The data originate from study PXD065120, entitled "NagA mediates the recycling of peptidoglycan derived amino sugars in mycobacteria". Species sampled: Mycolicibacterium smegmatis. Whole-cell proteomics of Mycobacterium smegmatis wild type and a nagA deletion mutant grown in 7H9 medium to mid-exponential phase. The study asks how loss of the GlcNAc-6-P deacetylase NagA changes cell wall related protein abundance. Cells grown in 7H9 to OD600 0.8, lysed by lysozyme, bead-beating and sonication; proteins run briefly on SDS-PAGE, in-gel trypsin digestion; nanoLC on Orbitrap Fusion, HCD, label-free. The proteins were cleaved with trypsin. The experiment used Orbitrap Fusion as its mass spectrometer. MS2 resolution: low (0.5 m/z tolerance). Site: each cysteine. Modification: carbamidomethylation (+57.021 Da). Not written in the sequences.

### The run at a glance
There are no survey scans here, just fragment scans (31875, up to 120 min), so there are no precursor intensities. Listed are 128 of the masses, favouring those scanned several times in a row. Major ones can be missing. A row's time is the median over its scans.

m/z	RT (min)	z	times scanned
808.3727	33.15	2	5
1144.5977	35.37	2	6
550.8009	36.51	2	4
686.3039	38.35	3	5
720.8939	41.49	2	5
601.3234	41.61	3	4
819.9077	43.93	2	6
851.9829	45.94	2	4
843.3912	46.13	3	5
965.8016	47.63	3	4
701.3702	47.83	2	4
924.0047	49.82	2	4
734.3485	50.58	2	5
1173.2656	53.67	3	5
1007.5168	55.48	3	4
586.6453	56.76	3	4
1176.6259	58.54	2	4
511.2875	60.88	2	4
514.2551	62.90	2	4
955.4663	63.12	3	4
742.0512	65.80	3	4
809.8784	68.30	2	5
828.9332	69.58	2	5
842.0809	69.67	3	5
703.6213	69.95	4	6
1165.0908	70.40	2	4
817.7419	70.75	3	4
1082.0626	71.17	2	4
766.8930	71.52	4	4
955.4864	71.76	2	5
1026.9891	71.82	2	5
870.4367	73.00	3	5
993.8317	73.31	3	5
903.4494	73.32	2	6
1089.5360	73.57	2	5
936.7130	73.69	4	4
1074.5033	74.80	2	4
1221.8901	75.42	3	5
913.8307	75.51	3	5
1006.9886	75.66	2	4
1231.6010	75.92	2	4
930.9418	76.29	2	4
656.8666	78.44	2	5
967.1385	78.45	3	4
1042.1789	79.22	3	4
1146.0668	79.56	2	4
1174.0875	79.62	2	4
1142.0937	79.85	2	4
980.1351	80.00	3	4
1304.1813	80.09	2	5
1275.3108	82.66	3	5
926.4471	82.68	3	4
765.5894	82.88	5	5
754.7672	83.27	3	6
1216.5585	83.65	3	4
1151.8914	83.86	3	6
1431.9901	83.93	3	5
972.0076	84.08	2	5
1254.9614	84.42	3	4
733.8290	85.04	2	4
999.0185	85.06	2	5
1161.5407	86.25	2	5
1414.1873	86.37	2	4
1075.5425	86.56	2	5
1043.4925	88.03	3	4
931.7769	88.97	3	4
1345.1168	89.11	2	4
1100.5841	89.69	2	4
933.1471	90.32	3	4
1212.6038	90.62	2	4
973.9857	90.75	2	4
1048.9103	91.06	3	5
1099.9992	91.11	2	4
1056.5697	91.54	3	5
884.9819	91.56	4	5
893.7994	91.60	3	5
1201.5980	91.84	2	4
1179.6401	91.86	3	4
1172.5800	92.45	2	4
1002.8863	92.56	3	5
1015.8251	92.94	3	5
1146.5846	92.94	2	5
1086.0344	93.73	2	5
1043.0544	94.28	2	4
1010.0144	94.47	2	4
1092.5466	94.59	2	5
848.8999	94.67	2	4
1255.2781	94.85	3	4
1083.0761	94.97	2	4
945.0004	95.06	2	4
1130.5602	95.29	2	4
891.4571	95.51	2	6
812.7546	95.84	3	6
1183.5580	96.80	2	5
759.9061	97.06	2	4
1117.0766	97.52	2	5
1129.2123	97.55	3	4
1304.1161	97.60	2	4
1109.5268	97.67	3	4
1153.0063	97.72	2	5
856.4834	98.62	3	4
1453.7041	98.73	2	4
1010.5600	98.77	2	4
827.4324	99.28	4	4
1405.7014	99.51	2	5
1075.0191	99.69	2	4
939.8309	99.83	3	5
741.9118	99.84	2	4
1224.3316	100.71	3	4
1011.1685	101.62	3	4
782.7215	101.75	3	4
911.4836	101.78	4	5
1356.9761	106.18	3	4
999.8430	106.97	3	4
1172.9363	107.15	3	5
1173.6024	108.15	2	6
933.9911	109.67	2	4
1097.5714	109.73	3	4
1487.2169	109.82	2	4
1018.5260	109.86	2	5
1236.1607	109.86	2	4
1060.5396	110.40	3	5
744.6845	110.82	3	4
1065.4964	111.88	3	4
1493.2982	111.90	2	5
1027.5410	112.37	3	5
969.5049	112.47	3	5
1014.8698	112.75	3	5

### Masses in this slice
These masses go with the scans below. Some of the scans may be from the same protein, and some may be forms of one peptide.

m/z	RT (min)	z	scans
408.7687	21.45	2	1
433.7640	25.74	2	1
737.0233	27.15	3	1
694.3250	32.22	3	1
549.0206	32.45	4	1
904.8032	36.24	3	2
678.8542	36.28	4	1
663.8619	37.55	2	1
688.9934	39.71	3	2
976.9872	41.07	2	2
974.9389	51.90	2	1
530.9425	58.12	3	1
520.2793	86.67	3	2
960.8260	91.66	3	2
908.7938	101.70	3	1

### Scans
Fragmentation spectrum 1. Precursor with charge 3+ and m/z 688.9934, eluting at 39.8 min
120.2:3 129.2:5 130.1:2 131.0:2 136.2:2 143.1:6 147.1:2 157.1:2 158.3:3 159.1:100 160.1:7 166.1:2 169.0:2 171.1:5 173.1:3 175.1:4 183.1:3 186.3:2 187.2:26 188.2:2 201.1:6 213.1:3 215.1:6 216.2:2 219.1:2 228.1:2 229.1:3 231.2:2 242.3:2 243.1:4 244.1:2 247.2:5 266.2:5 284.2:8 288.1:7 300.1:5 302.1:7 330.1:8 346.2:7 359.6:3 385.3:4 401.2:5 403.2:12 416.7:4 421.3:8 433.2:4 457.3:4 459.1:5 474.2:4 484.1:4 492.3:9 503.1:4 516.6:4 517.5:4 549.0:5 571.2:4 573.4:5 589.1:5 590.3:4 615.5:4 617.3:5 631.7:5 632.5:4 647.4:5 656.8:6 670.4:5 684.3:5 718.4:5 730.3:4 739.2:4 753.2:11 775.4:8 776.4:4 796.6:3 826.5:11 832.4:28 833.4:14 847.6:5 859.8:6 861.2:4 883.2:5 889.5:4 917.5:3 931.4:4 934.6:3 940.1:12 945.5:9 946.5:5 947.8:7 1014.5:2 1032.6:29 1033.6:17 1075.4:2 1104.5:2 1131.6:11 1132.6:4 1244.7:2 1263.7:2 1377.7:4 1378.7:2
Assigned peaks:
147.1  y1
284.2  y2
421.3  y3
492.3  y4
718.4  y6
832.4  y8
945.5  y9
1032.6  y10
1131.6  y11
1377.7  y13
796.6  y15^2
889.5  y17^2
940.1  y18^2
187.2  b2
288.1  b3
474.2  b5
934.6  b9
266.2  y2-18
403.2  y3-18
159.1  a2
775.4  y7 or a8
833.4  y8 M+1
946.5  y9 M+1
1033.6  y10 M+1
1132.6  y11 M+1
1378.7  y13 M+1
Proposed peptide: SVTGEDVDMVSLGGPEAHHK - very strong, 99%
Protein: Propionyl-CoA carboxylase beta chain (MSMEG_4329, A0R0B6)

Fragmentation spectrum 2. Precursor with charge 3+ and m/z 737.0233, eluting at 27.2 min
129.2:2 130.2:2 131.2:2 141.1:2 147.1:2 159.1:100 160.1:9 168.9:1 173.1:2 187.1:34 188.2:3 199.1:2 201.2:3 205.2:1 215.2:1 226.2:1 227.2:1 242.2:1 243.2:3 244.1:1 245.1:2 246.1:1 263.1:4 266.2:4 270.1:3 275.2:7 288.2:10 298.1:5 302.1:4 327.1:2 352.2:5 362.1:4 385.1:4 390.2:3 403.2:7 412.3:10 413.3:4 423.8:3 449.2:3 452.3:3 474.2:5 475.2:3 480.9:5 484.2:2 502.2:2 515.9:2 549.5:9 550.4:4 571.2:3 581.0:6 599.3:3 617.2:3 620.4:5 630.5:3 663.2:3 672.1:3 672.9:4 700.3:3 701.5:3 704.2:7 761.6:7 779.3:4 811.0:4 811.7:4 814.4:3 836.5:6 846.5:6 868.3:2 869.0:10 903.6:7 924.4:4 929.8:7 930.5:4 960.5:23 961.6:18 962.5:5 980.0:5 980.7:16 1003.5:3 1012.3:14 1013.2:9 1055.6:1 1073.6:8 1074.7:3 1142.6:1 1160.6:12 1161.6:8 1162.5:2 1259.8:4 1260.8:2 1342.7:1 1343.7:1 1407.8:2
Relative to scan 1, the neutral mass is about 144.09 Da heavier. Shared peaks include that scan's b2, b3, b5 and y1. Shifted by that mass, divided by the ion's charge: scan 1's y18^2 to 1012.3 (y19^2 here).
Assigned peaks:
147.1  y1
412.3  y3
549.5  y4
620.4  y5
846.5  y7
423.8  y7^2
903.6  y8
960.5  y9
1073.6  y10
1160.6  y11
581.0  y11^2
1259.8  y12
630.5  y12^2
761.6  y14^2
811.0  y15^2
1012.3  y19^2
187.1  b2
288.2  b3
474.2  b5
129.2  y1-18
159.1  a2
550.4  y4 M+1
1074.7  y10 M+1
1161.6  y11 M+1
1260.8  y12 M+1
Proposed peptide: SVTGEDVDM[Oxidation]VSLGGPEAHHKK - very strong, 99%
Protein: Propionyl-CoA carboxylase beta chain (MSMEG_4329, A0R0B6)

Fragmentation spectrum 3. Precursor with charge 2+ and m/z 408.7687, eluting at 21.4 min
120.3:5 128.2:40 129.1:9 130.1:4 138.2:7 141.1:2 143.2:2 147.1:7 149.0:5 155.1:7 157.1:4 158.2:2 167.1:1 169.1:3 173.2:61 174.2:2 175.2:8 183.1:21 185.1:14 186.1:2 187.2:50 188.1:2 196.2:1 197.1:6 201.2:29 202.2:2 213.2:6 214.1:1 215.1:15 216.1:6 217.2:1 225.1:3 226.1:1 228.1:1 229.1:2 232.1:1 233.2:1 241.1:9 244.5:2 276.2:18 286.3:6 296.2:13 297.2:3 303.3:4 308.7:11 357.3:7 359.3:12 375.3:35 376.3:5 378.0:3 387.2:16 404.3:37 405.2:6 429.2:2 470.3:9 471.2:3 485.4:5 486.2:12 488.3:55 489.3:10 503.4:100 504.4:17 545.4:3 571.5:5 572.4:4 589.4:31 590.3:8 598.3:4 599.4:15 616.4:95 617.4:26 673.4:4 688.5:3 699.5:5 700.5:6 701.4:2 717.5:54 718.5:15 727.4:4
Assigned peaks:
147.1  y1
303.3  y2
404.3  y3
503.4  y4
616.4  y5
308.7  y5^2
717.5  y6
359.3  y6^2
201.2  b2
387.2  y3-17
485.4  y4-18
598.3  y5-18
599.4  y5-17
699.5  y6-18
700.5  y6-17
183.1  b2-18
296.2  b3-18
173.2  a2
405.2  y3 M+1
504.4  y4 M+1
617.4  y5 M+1
701.4  y6-17 M+1
718.5  y6 M+1
Proposed peptide: VTLVTRK - very strong, 99%
Protein: Propionyl-CoA carboxylase beta chain (MSMEG_4329, A0R0B6)

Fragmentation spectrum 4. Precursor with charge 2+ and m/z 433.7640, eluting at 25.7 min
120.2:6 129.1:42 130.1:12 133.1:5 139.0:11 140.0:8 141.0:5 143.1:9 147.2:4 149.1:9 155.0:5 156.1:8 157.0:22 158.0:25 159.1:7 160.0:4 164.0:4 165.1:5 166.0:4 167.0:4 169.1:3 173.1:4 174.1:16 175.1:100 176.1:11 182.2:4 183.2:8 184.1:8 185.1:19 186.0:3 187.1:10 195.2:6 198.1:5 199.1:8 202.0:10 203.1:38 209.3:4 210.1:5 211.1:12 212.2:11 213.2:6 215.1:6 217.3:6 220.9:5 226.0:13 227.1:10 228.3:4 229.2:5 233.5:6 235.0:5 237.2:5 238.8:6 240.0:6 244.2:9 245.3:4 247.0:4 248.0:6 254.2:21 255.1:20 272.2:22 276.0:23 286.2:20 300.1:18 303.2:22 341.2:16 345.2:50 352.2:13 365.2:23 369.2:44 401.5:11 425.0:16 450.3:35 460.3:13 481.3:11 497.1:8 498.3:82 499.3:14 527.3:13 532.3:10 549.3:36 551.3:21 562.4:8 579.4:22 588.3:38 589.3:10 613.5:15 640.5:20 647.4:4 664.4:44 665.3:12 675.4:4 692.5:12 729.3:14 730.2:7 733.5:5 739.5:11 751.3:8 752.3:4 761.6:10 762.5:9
Assigned peaks:
175.1  y1
498.3  y4
613.5  y5
254.2  b2
369.2  b3
579.4  b5
692.5  b6
481.3  y4-17
237.2  b2-17
352.2  b3-17
675.4  b6-17
341.2  a3
425.0  prec-18^2
499.3  y4 M+1
Proposed peptide: PRDPLLR - strong, 95%
Protein: Propionyl-CoA carboxylase beta chain (MSMEG_4329, A0R0B6)

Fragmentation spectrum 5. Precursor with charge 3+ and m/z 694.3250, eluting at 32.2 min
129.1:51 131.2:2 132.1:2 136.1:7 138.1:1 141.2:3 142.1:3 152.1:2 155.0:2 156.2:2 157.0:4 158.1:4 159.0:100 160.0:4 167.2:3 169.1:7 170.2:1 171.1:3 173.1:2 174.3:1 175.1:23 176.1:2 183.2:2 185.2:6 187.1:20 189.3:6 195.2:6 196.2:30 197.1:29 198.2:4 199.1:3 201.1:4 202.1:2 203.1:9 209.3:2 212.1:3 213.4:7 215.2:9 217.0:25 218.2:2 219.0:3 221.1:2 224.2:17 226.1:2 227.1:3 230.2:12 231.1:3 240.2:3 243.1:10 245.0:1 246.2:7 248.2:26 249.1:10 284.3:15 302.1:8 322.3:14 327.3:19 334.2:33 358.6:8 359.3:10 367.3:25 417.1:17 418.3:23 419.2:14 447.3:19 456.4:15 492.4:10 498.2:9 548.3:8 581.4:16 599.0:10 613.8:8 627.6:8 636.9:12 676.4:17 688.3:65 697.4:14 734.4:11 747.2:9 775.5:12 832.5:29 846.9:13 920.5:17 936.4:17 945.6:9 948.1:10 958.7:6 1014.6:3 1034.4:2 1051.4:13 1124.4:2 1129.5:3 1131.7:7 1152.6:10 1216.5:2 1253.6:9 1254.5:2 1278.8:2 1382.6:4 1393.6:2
Relative to scan 1, the neutral mass is about 15.99 Da heavier. The peaks in common include that scan's b2, y2, y4, y8, y9 and y11. Shifted by that mass, divided by the ion's charge: scan 1's y13 to 1393.6, y18^2 to 948.1.
Assigned peaks:
284.3  y2
492.4  y4
775.5  y7
832.5  y8
945.6  y9
1131.7  y11
1393.6  y13
697.4  y13^2
747.2  y14^2
599.0  y17^3
948.1  y18^2
187.1  b2
688.3  b7
129.1  y1-18
1014.6  y10-18
169.1  b2-18
327.3  b4-18
159.0  a2
Proposed peptide: SVTGEDVDM[Oxidation]VSLGGPEAHHK - very strong, 98%
Protein: Propionyl-CoA carboxylase beta chain (MSMEG_4329, A0R0B6)

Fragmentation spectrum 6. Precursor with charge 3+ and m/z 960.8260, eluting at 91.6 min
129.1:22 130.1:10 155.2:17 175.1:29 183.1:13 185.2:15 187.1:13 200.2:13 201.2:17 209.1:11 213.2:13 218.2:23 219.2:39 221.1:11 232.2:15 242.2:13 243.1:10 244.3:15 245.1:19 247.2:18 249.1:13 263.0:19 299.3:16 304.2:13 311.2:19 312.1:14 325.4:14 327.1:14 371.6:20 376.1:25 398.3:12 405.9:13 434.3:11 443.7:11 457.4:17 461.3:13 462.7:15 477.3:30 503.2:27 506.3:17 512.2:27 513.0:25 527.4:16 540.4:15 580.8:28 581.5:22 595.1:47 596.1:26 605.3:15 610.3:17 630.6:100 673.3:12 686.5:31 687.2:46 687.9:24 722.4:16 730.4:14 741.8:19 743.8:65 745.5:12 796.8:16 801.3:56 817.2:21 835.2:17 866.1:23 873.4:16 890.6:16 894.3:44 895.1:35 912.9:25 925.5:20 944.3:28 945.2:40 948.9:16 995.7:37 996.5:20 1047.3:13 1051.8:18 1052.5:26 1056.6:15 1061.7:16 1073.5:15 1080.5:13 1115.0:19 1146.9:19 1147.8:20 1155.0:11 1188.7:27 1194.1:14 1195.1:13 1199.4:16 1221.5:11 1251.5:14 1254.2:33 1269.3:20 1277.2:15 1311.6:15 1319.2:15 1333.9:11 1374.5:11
Assigned peaks:
218.2  y2
995.7  y8
506.3  b4
605.3  b5
1051.8  b9
1188.7  b10
595.1  b10^2
630.6  b11^2
687.2  b12^2
743.8  b13^2
801.3  b14^2
894.3  b16^2
201.2  y2-17
129.1  a1 or y1-18
200.2  a2 or y2-18
996.5  y8 M+1
Proposed peptide: RAYDVHPLVHALLDEGVPFEEFQAK - very strong, 99%
Protein: Propionyl-CoA carboxylase beta chain (MSMEG_4329, A0R0B6)

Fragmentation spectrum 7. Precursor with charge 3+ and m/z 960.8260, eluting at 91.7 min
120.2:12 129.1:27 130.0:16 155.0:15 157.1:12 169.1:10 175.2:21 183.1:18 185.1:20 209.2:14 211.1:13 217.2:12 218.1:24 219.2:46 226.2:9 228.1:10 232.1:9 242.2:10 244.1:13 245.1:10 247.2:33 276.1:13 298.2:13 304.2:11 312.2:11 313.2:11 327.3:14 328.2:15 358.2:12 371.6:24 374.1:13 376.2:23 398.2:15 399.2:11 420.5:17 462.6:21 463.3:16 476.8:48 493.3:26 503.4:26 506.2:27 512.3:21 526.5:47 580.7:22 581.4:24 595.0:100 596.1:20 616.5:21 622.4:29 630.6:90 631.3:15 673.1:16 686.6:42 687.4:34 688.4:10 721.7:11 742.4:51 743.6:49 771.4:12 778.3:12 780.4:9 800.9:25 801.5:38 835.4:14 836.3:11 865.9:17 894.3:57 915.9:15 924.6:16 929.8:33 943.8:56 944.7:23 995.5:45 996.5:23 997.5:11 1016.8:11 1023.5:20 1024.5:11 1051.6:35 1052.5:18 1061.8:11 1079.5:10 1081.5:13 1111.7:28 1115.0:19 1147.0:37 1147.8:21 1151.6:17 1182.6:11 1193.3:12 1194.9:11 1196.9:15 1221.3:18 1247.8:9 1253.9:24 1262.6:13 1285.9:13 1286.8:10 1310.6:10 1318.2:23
Same precursor as scan 6 and at about the same time. Recurring here: that scan's b4, b9, b10^2, b11^2, b16^2, y2 and y8.
Assigned peaks:
218.1  y2
493.3  y4
247.2  y4^2
622.4  y5
376.2  y6^2
995.5  y8
1151.6  y10
228.1  b2
506.2  b4
742.4  b6
420.5  b7^2
476.8  b8^2
1051.6  b9
526.5  b9^2
595.0  b10^2
630.6  b11^2
686.6  b12^2
894.3  b16^2
943.8  b17^2
1194.9  b21^2
328.2  y3-18
211.1  b2-17
924.6  a8
129.1  a1 or y1-18
120.2  imm. F
996.5  y8 M+1
1052.5  b9 M+1
Proposed peptide: RAYDVHPLVHALLDEGVPFEEFQAK - very strong, 99%
Protein: Propionyl-CoA carboxylase beta chain (MSMEG_4329, A0R0B6)

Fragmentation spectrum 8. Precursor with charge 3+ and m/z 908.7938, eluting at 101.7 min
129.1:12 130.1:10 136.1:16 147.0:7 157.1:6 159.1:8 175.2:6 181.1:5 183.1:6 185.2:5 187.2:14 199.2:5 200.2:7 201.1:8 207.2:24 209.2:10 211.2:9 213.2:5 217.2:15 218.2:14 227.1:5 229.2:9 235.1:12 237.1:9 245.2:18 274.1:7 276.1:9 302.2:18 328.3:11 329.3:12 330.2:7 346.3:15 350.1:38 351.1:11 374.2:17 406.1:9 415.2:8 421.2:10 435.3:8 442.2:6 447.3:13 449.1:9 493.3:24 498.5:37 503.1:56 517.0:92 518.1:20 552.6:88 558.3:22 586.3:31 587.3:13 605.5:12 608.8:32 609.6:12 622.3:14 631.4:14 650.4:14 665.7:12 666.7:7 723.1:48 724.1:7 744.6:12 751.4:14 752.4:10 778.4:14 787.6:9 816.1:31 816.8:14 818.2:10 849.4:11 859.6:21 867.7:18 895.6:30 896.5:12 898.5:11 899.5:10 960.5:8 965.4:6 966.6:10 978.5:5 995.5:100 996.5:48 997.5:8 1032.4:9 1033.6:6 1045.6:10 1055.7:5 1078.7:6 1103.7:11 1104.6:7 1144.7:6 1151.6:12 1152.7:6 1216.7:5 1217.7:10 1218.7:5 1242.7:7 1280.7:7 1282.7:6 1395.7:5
Against scan 6, the neutral mass is about 156.10 Da lighter. Recurring here: scan 6's y2 and y8. Moved by the same mass, divided by the ion's charge: scan 6's b4 to 350.1 (b3 here), b5 to 449.1 (b4 here), b9 to 895.6 (b8 here), b10 to 1032.4 (b9 here), b10^2 to 517.0 (b9^2 here).
Assigned peaks:
147.0  y1
218.2  y2
346.3  y3
493.3  y4
622.3  y5
751.4  y6
898.5  y7
995.5  y8
498.5  y8^2
1151.6  y10
1280.7  y11
1395.7  y12
235.1  b2
350.1  b3
449.1  b4
586.3  b5
895.6  b8
1032.4  b9
517.0  b9^2
1103.7  b10
552.6  b10^2
1216.7  b11
608.8  b11^2
665.7  b12^2
723.1  b13^2
787.6  b14^2
816.1  b15^2
129.1  y1-18
200.2  y2-18
201.1  y2-17
328.3  y3-18
217.2  b2-18
207.2  a2
558.3  a5
778.4  b7-18 or b14-18^2
136.1  imm. Y
351.1  b3 M+1
587.3  b5 M+1
896.5  b8 M+1
996.5  y8 M+1
1033.6  b9 M+1
1104.6  b10 M+1
1152.7  y10 M+1
Proposed peptide: AYDVHPLVHALLDEGVPFEEFQAK - very strong, 99%
Protein: Propionyl-CoA carboxylase beta chain (MSMEG_4329, A0R0B6)

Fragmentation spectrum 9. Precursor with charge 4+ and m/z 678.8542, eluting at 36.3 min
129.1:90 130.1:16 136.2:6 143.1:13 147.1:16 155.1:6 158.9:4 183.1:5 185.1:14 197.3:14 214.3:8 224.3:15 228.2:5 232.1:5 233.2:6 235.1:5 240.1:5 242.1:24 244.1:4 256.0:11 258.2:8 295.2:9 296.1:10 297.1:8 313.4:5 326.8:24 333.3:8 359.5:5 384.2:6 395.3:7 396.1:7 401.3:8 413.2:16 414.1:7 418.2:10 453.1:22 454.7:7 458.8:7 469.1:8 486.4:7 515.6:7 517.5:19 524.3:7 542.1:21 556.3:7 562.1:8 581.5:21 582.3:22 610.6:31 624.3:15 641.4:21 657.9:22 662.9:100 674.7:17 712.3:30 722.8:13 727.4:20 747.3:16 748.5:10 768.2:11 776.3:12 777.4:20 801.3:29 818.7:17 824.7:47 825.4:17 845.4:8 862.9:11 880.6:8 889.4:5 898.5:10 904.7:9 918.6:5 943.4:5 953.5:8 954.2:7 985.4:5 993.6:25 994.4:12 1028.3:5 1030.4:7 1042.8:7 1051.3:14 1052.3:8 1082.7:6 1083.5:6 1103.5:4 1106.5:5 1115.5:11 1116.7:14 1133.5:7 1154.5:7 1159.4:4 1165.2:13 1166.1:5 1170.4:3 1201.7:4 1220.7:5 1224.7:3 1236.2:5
Assigned peaks:
147.1  y1
413.2  y3
641.4  y5
712.3  y6
825.4  y7
953.5  y8
1082.7  y9
610.6  y10^2
845.4  y14^2
993.6  y17^2
662.9  y17^3
1051.3  y18^2
1115.5  y19^2
1165.2  y20^2
777.4  y20^3
1236.2  y22^2
824.7  y22^3
384.2  b4
727.4  b7
747.3  b14^2
880.6  b16^2
129.1  y1-18
258.2  y2-18
395.3  y3-18
524.3  y4-18
1201.7  y10-18
224.3  b2-18
295.2  b3-18
296.1  b3-17
214.3  a2
242.1  b2 or b5^2
542.1  y4 or y9^2
674.7  prec-18^4
Proposed peptide: KLAAVEDPAEREALHEQLAVEHEK - very strong, 99%
Protein: Propionyl-CoA carboxylase beta chain (MSMEG_4329, A0R0B6)

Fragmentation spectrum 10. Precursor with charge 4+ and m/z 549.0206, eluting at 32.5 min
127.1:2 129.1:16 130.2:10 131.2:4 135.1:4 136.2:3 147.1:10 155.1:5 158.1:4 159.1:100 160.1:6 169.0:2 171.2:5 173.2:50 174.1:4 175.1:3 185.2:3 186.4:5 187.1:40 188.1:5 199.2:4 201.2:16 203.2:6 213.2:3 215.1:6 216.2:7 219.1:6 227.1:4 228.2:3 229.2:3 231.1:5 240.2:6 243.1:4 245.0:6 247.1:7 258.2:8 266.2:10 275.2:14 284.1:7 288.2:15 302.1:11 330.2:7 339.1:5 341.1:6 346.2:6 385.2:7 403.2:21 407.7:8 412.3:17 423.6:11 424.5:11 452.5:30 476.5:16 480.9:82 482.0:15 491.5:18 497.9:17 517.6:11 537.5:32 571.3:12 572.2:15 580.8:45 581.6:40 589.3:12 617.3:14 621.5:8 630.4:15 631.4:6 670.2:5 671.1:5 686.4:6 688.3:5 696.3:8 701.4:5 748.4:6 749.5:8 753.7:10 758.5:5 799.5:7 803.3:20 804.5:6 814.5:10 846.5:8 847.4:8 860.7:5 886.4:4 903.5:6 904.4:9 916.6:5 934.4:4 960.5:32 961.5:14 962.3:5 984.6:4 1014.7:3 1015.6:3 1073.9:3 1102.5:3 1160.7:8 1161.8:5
Relative to scan 2, the neutral mass is about 15.99 Da lighter. The peaks in common include that scan's y1, y3, y7, y8, y9, y11, y11^2 and y12^2. Shifted by that mass, divided by the ion's charge: that scan's y14^2 to 753.7.
Assigned peaks:
147.1  y1
275.2  y2
412.3  y3
749.5  y6
846.5  y7
903.5  y8
452.5  y8^2
960.5  y9
480.9  y9^2
537.5  y10^2
1160.7  y11
580.8  y11^2
630.4  y12^2
753.7  y14^2
187.1  b2
288.2  b3
173.2  b4^2
589.3  b6
688.3  b7
803.3  b8
934.4  b9
517.6  b10^2
129.1  y1-18
258.2  y2-17
886.4  y8-17
621.5  y12-18^2
571.3  b6-18
1102.5  b11-18
159.1  a2
617.3  b12^2 or y17^3
804.5  b8 M+1
961.5  y9 M+1
1161.8  y11 M+1
Proposed peptide: SVTGEDVDMVSLGGPEAHHKK - very strong, 99%
Protein: Propionyl-CoA carboxylase beta chain (MSMEG_4329, A0R0B6)

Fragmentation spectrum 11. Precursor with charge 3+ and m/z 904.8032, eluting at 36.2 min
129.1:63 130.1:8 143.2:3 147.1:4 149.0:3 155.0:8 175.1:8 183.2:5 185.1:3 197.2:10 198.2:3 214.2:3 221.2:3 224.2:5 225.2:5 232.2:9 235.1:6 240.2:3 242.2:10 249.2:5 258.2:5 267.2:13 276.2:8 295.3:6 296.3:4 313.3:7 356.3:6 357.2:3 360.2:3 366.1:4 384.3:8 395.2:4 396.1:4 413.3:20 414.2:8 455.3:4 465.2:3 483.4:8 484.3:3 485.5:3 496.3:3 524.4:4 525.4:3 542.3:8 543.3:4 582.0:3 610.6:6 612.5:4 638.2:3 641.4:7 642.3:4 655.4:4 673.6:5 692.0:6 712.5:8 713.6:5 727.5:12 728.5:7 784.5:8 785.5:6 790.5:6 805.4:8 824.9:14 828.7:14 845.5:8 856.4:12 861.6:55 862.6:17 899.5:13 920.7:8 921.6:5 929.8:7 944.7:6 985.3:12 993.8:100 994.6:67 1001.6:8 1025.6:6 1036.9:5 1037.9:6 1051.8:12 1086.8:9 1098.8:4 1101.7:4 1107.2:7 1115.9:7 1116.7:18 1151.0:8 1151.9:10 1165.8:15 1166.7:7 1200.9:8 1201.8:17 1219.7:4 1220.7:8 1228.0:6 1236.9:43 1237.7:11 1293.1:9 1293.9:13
Same neutral mass as scan 9, in a different charge state and at about the same time. Recurring here: scan 9's b4, b7, y1, y3, y5, y6 and y17^2.
Assigned peaks:
147.1  y1
276.2  y2
413.3  y3
542.3  y4
641.4  y5
712.5  y6
1219.7  y10
993.8  y17^2
1293.1  y23^2
242.2  b2
313.3  b3
384.3  b4
483.4  b5
612.5  b6
727.5  b7
655.4  b12^2
129.1  y1-18
258.2  y2-18
395.2  y3-18
1201.8  y10-18
225.2  b2-17
295.3  b3-18
214.2  a2
856.4  b23^3 or y23-18^3
484.3  b5 M+1
642.3  y5 M+1
728.5  b7 M+1
Proposed peptide: KLAAVEDPAEREALHEQLAVEHEK - very strong, 99%
Protein: Propionyl-CoA carboxylase beta chain (MSMEG_4329, A0R0B6)

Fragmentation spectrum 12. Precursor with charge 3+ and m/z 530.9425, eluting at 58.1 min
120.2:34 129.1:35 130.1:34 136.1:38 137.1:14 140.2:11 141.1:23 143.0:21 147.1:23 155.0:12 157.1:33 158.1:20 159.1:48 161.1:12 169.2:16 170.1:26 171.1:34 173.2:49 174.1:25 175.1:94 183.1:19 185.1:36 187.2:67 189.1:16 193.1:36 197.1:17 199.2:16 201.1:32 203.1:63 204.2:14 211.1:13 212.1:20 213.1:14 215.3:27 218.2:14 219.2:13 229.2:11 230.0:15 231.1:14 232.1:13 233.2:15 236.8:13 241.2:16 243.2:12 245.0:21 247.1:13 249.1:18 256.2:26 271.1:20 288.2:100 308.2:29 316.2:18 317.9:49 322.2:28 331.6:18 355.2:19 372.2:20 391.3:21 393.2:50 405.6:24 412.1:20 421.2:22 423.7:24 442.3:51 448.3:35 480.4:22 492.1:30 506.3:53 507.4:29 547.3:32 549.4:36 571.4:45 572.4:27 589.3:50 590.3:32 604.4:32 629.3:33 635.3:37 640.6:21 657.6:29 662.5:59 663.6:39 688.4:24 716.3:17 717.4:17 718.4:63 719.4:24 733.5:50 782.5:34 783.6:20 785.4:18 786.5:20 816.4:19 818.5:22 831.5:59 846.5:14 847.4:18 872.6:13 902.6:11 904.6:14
Assigned peaks:
175.1  y1
288.2  y2
506.3  y4
635.3  y5
782.5  y6
185.1  b2
322.2  b3
393.2  b4
197.1  b4^2
549.4  b6
662.5  b7
157.1  a2 or y1-18
120.2  imm. F
783.6  y6 M+1
Proposed peptide: ALHAVGLM[Oxidation]FEAM[Oxidation]IR - very strong, 99%
Protein: Propionyl-CoA carboxylase beta chain (MSMEG_4329, A0R0B6)

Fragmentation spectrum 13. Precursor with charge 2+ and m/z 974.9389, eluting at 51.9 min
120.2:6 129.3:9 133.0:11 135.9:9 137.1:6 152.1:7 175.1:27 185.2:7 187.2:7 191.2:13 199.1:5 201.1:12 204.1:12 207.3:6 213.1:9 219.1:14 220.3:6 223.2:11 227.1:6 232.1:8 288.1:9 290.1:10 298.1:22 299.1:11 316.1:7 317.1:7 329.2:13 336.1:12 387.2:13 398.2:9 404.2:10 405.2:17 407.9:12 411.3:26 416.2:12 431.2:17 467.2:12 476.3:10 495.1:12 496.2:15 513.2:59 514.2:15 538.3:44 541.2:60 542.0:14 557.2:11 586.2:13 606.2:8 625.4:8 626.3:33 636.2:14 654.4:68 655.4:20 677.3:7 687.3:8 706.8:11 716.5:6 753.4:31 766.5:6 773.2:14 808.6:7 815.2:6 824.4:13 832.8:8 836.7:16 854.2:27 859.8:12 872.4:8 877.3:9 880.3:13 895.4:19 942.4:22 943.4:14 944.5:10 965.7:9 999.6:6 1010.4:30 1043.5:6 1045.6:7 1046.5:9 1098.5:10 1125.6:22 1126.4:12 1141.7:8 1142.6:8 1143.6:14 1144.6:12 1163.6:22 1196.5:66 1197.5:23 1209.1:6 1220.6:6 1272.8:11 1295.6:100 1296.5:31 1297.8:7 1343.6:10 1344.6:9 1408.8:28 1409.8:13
Assigned peaks:
175.1  y1
467.2  y3
538.3  y4
766.5  y6
895.4  y7
1010.4  y8
1125.6  y9
1196.5  y10
1295.6  y11
1408.8  y12
404.2  b4
541.2  b5
654.4  b6
753.4  b7
824.4  b8
227.1  b3-17
513.2  a5
626.3  a6
636.2  y5-17 or b6-18
135.9  imm. Y
542.0  b5 M+1
655.4  b6 M+1
1126.4  y9 M+1
1197.5  y10 M+1
1409.8  y12 M+1
Proposed peptide: SGVCHIVADDELDAYER - very strong, 99%
Protein: Propionyl-CoA carboxylase beta chain (MSMEG_4329, A0R0B6)

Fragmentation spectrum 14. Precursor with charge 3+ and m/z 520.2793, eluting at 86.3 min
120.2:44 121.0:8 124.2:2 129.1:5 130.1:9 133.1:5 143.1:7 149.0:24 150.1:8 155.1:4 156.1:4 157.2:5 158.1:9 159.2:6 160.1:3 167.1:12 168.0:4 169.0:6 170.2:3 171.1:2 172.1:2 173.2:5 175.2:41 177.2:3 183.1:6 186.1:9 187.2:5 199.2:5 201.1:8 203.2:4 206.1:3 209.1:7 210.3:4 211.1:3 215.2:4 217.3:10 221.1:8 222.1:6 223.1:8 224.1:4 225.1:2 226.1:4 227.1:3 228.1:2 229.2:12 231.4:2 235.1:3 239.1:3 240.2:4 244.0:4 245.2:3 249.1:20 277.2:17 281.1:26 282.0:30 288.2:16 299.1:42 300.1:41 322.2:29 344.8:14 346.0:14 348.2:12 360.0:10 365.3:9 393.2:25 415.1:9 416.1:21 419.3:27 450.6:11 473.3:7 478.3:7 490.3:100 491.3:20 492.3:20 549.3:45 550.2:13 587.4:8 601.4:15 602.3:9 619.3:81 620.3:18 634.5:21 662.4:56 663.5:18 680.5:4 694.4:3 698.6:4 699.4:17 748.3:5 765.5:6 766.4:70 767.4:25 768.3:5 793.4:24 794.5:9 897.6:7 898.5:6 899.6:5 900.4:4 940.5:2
Relative to scan 12, the neutral mass is about 31.99 Da lighter. Recurring here: scan 12's b3, b4, b6, b7, y1 and y2.
Assigned peaks:
175.2  y1
288.2  y2
419.3  y3
490.3  y4
619.3  y5
766.4  y6
897.6  y7
322.2  b3
393.2  b4
549.3  b6
662.4  b7
793.4  b8
940.5  b9
158.1  y1-17
167.1  b2-18
120.2  imm. F
491.3  y4 M+1
550.2  b6 M+1
620.3  y5 M+1
663.5  b7 M+1
767.4  y6 M+1
794.5  b8 M+1
Proposed peptide: ALHAVGLMFEAMIR - very strong, 99%
Protein: Propionyl-CoA carboxylase beta chain (MSMEG_4329, A0R0B6)

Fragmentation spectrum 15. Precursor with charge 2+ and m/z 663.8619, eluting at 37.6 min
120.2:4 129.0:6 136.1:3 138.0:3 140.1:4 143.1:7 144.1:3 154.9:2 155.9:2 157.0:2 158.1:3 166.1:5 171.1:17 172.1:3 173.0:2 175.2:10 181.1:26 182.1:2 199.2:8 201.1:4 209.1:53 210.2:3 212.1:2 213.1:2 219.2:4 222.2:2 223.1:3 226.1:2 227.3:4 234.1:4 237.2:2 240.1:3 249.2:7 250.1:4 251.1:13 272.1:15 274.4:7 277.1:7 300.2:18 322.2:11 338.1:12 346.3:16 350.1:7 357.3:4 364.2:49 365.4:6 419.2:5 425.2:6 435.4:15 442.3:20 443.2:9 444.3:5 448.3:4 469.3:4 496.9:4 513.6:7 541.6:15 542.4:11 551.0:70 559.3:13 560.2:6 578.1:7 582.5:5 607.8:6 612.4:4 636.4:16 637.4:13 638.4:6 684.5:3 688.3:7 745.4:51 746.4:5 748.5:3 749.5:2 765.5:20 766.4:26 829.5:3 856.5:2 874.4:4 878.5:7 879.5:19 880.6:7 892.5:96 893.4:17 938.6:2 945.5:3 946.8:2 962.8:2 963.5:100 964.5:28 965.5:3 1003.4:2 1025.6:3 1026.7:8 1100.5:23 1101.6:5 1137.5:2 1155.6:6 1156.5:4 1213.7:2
Assigned peaks:
175.2  y1
272.1  y2
559.3  y5
688.3  y6
745.4  y7
892.5  y8
963.5  y9
1100.5  y10
551.0  y10^2
227.3  b2
364.2  b3
435.4  b4
582.5  b5
158.1  y1-17
874.4  y8-18
945.5  y9-18
209.1  b2-18
346.3  b3-18
199.2  a2
120.2  imm. F
365.4  b3 M+1
560.2  y5 M+1
746.4  y7 M+1
893.4  y8 M+1
964.5  y9 M+1
1101.6  y10 M+1
Proposed peptide: LLHAFGESTVPR - very strong, 99%
Protein: Propionyl-CoA carboxylase beta chain (MSMEG_4329, A0R0B6)

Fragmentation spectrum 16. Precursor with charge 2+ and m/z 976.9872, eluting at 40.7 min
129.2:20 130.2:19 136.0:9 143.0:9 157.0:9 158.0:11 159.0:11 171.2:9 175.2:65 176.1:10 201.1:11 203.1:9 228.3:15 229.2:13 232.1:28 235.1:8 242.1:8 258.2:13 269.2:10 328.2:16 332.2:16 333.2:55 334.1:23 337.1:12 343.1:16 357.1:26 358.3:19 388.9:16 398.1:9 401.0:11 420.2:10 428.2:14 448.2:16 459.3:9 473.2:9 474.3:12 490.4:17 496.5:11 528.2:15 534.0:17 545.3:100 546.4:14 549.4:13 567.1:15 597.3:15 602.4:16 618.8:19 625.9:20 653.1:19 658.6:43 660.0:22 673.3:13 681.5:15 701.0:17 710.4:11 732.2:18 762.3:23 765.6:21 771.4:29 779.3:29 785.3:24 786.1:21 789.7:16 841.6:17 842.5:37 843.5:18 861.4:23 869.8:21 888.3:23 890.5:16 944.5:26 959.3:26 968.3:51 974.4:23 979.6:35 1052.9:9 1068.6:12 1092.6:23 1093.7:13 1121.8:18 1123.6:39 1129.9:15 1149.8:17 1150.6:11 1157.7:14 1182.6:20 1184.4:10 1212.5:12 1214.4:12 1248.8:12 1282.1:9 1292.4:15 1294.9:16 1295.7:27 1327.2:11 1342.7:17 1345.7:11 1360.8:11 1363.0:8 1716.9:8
Assigned peaks:
175.2  y1
333.2  y3
448.2  y4
545.3  y5
658.6  y6
771.4  y7
842.5  y8
979.6  y9
490.4  y9^2
1092.6  y10
861.4  b9
1182.6  b12
1295.7  b13
269.2  b3-18
459.3  a5
968.3  prec-18^2
546.4  y5 M+1
843.5  y8 M+1
1093.7  y10 M+1
Proposed peptide: SKAEAGDSDLHALLPDSAR - very strong, 98%
Protein: Propionyl-CoA carboxylase beta chain (MSMEG_4329, A0R0B6)

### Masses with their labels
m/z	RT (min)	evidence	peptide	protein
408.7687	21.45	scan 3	VTLVTRK	Propionyl-CoA carboxylase beta chain (A0R0B6)
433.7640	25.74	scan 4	PRDPLLR	Propionyl-CoA carboxylase beta chain (A0R0B6)
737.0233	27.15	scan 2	SVTGEDVDM[Oxidation]VSLGGPEAHHKK	Propionyl-CoA carboxylase beta chain (A0R0B6)
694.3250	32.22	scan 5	SVTGEDVDM[Oxidation]VSLGGPEAHHK	Propionyl-CoA carboxylase beta chain (A0R0B6)
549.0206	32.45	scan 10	SVTGEDVDMVSLGGPEAHHKK	Propionyl-CoA carboxylase beta chain (A0R0B6)
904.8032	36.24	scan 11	KLAAVEDPAEREALHEQLAVEHEK	Propionyl-CoA carboxylase beta chain (A0R0B6)
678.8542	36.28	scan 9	KLAAVEDPAEREALHEQLAVEHEK	Propionyl-CoA carboxylase beta chain (A0R0B6)
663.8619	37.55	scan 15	LLHAFGESTVPR	Propionyl-CoA carboxylase beta chain (A0R0B6)
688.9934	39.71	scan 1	SVTGEDVDMVSLGGPEAHHK	Propionyl-CoA carboxylase beta chain (A0R0B6)
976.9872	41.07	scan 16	SKAEAGDSDLHALLPDSAR	Propionyl-CoA carboxylase beta chain (A0R0B6)
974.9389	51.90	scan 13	SGVCHIVADDELDAYER	Propionyl-CoA carboxylase beta chain (A0R0B6)
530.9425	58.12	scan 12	ALHAVGLM[Oxidation]FEAM[Oxidation]IR	Propionyl-CoA carboxylase beta chain (A0R0B6)
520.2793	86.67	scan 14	ALHAVGLMFEAMIR	Propionyl-CoA carboxylase beta chain (A0R0B6)
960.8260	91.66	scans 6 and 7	RAYDVHPLVHALLDEGVPFEEFQAK	Propionyl-CoA carboxylase beta chain (A0R0B6)
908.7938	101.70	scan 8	AYDVHPLVHALLDEGVPFEEFQAK	Propionyl-CoA carboxylase beta chain (A0R0B6)

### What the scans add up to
- Scans 1, 2, 3, 4, 5, 6, 7, 8, 9, 10, 11, 12, 13, 14, 15 and 16: 11 peptides of Propionyl-CoA carboxylase beta chain (MSMEG_4329, A0R0B6). These scans cover residues 15-21, 107-120, 167-204, 221-264, 344-362 and 405-428 of its 474 residues.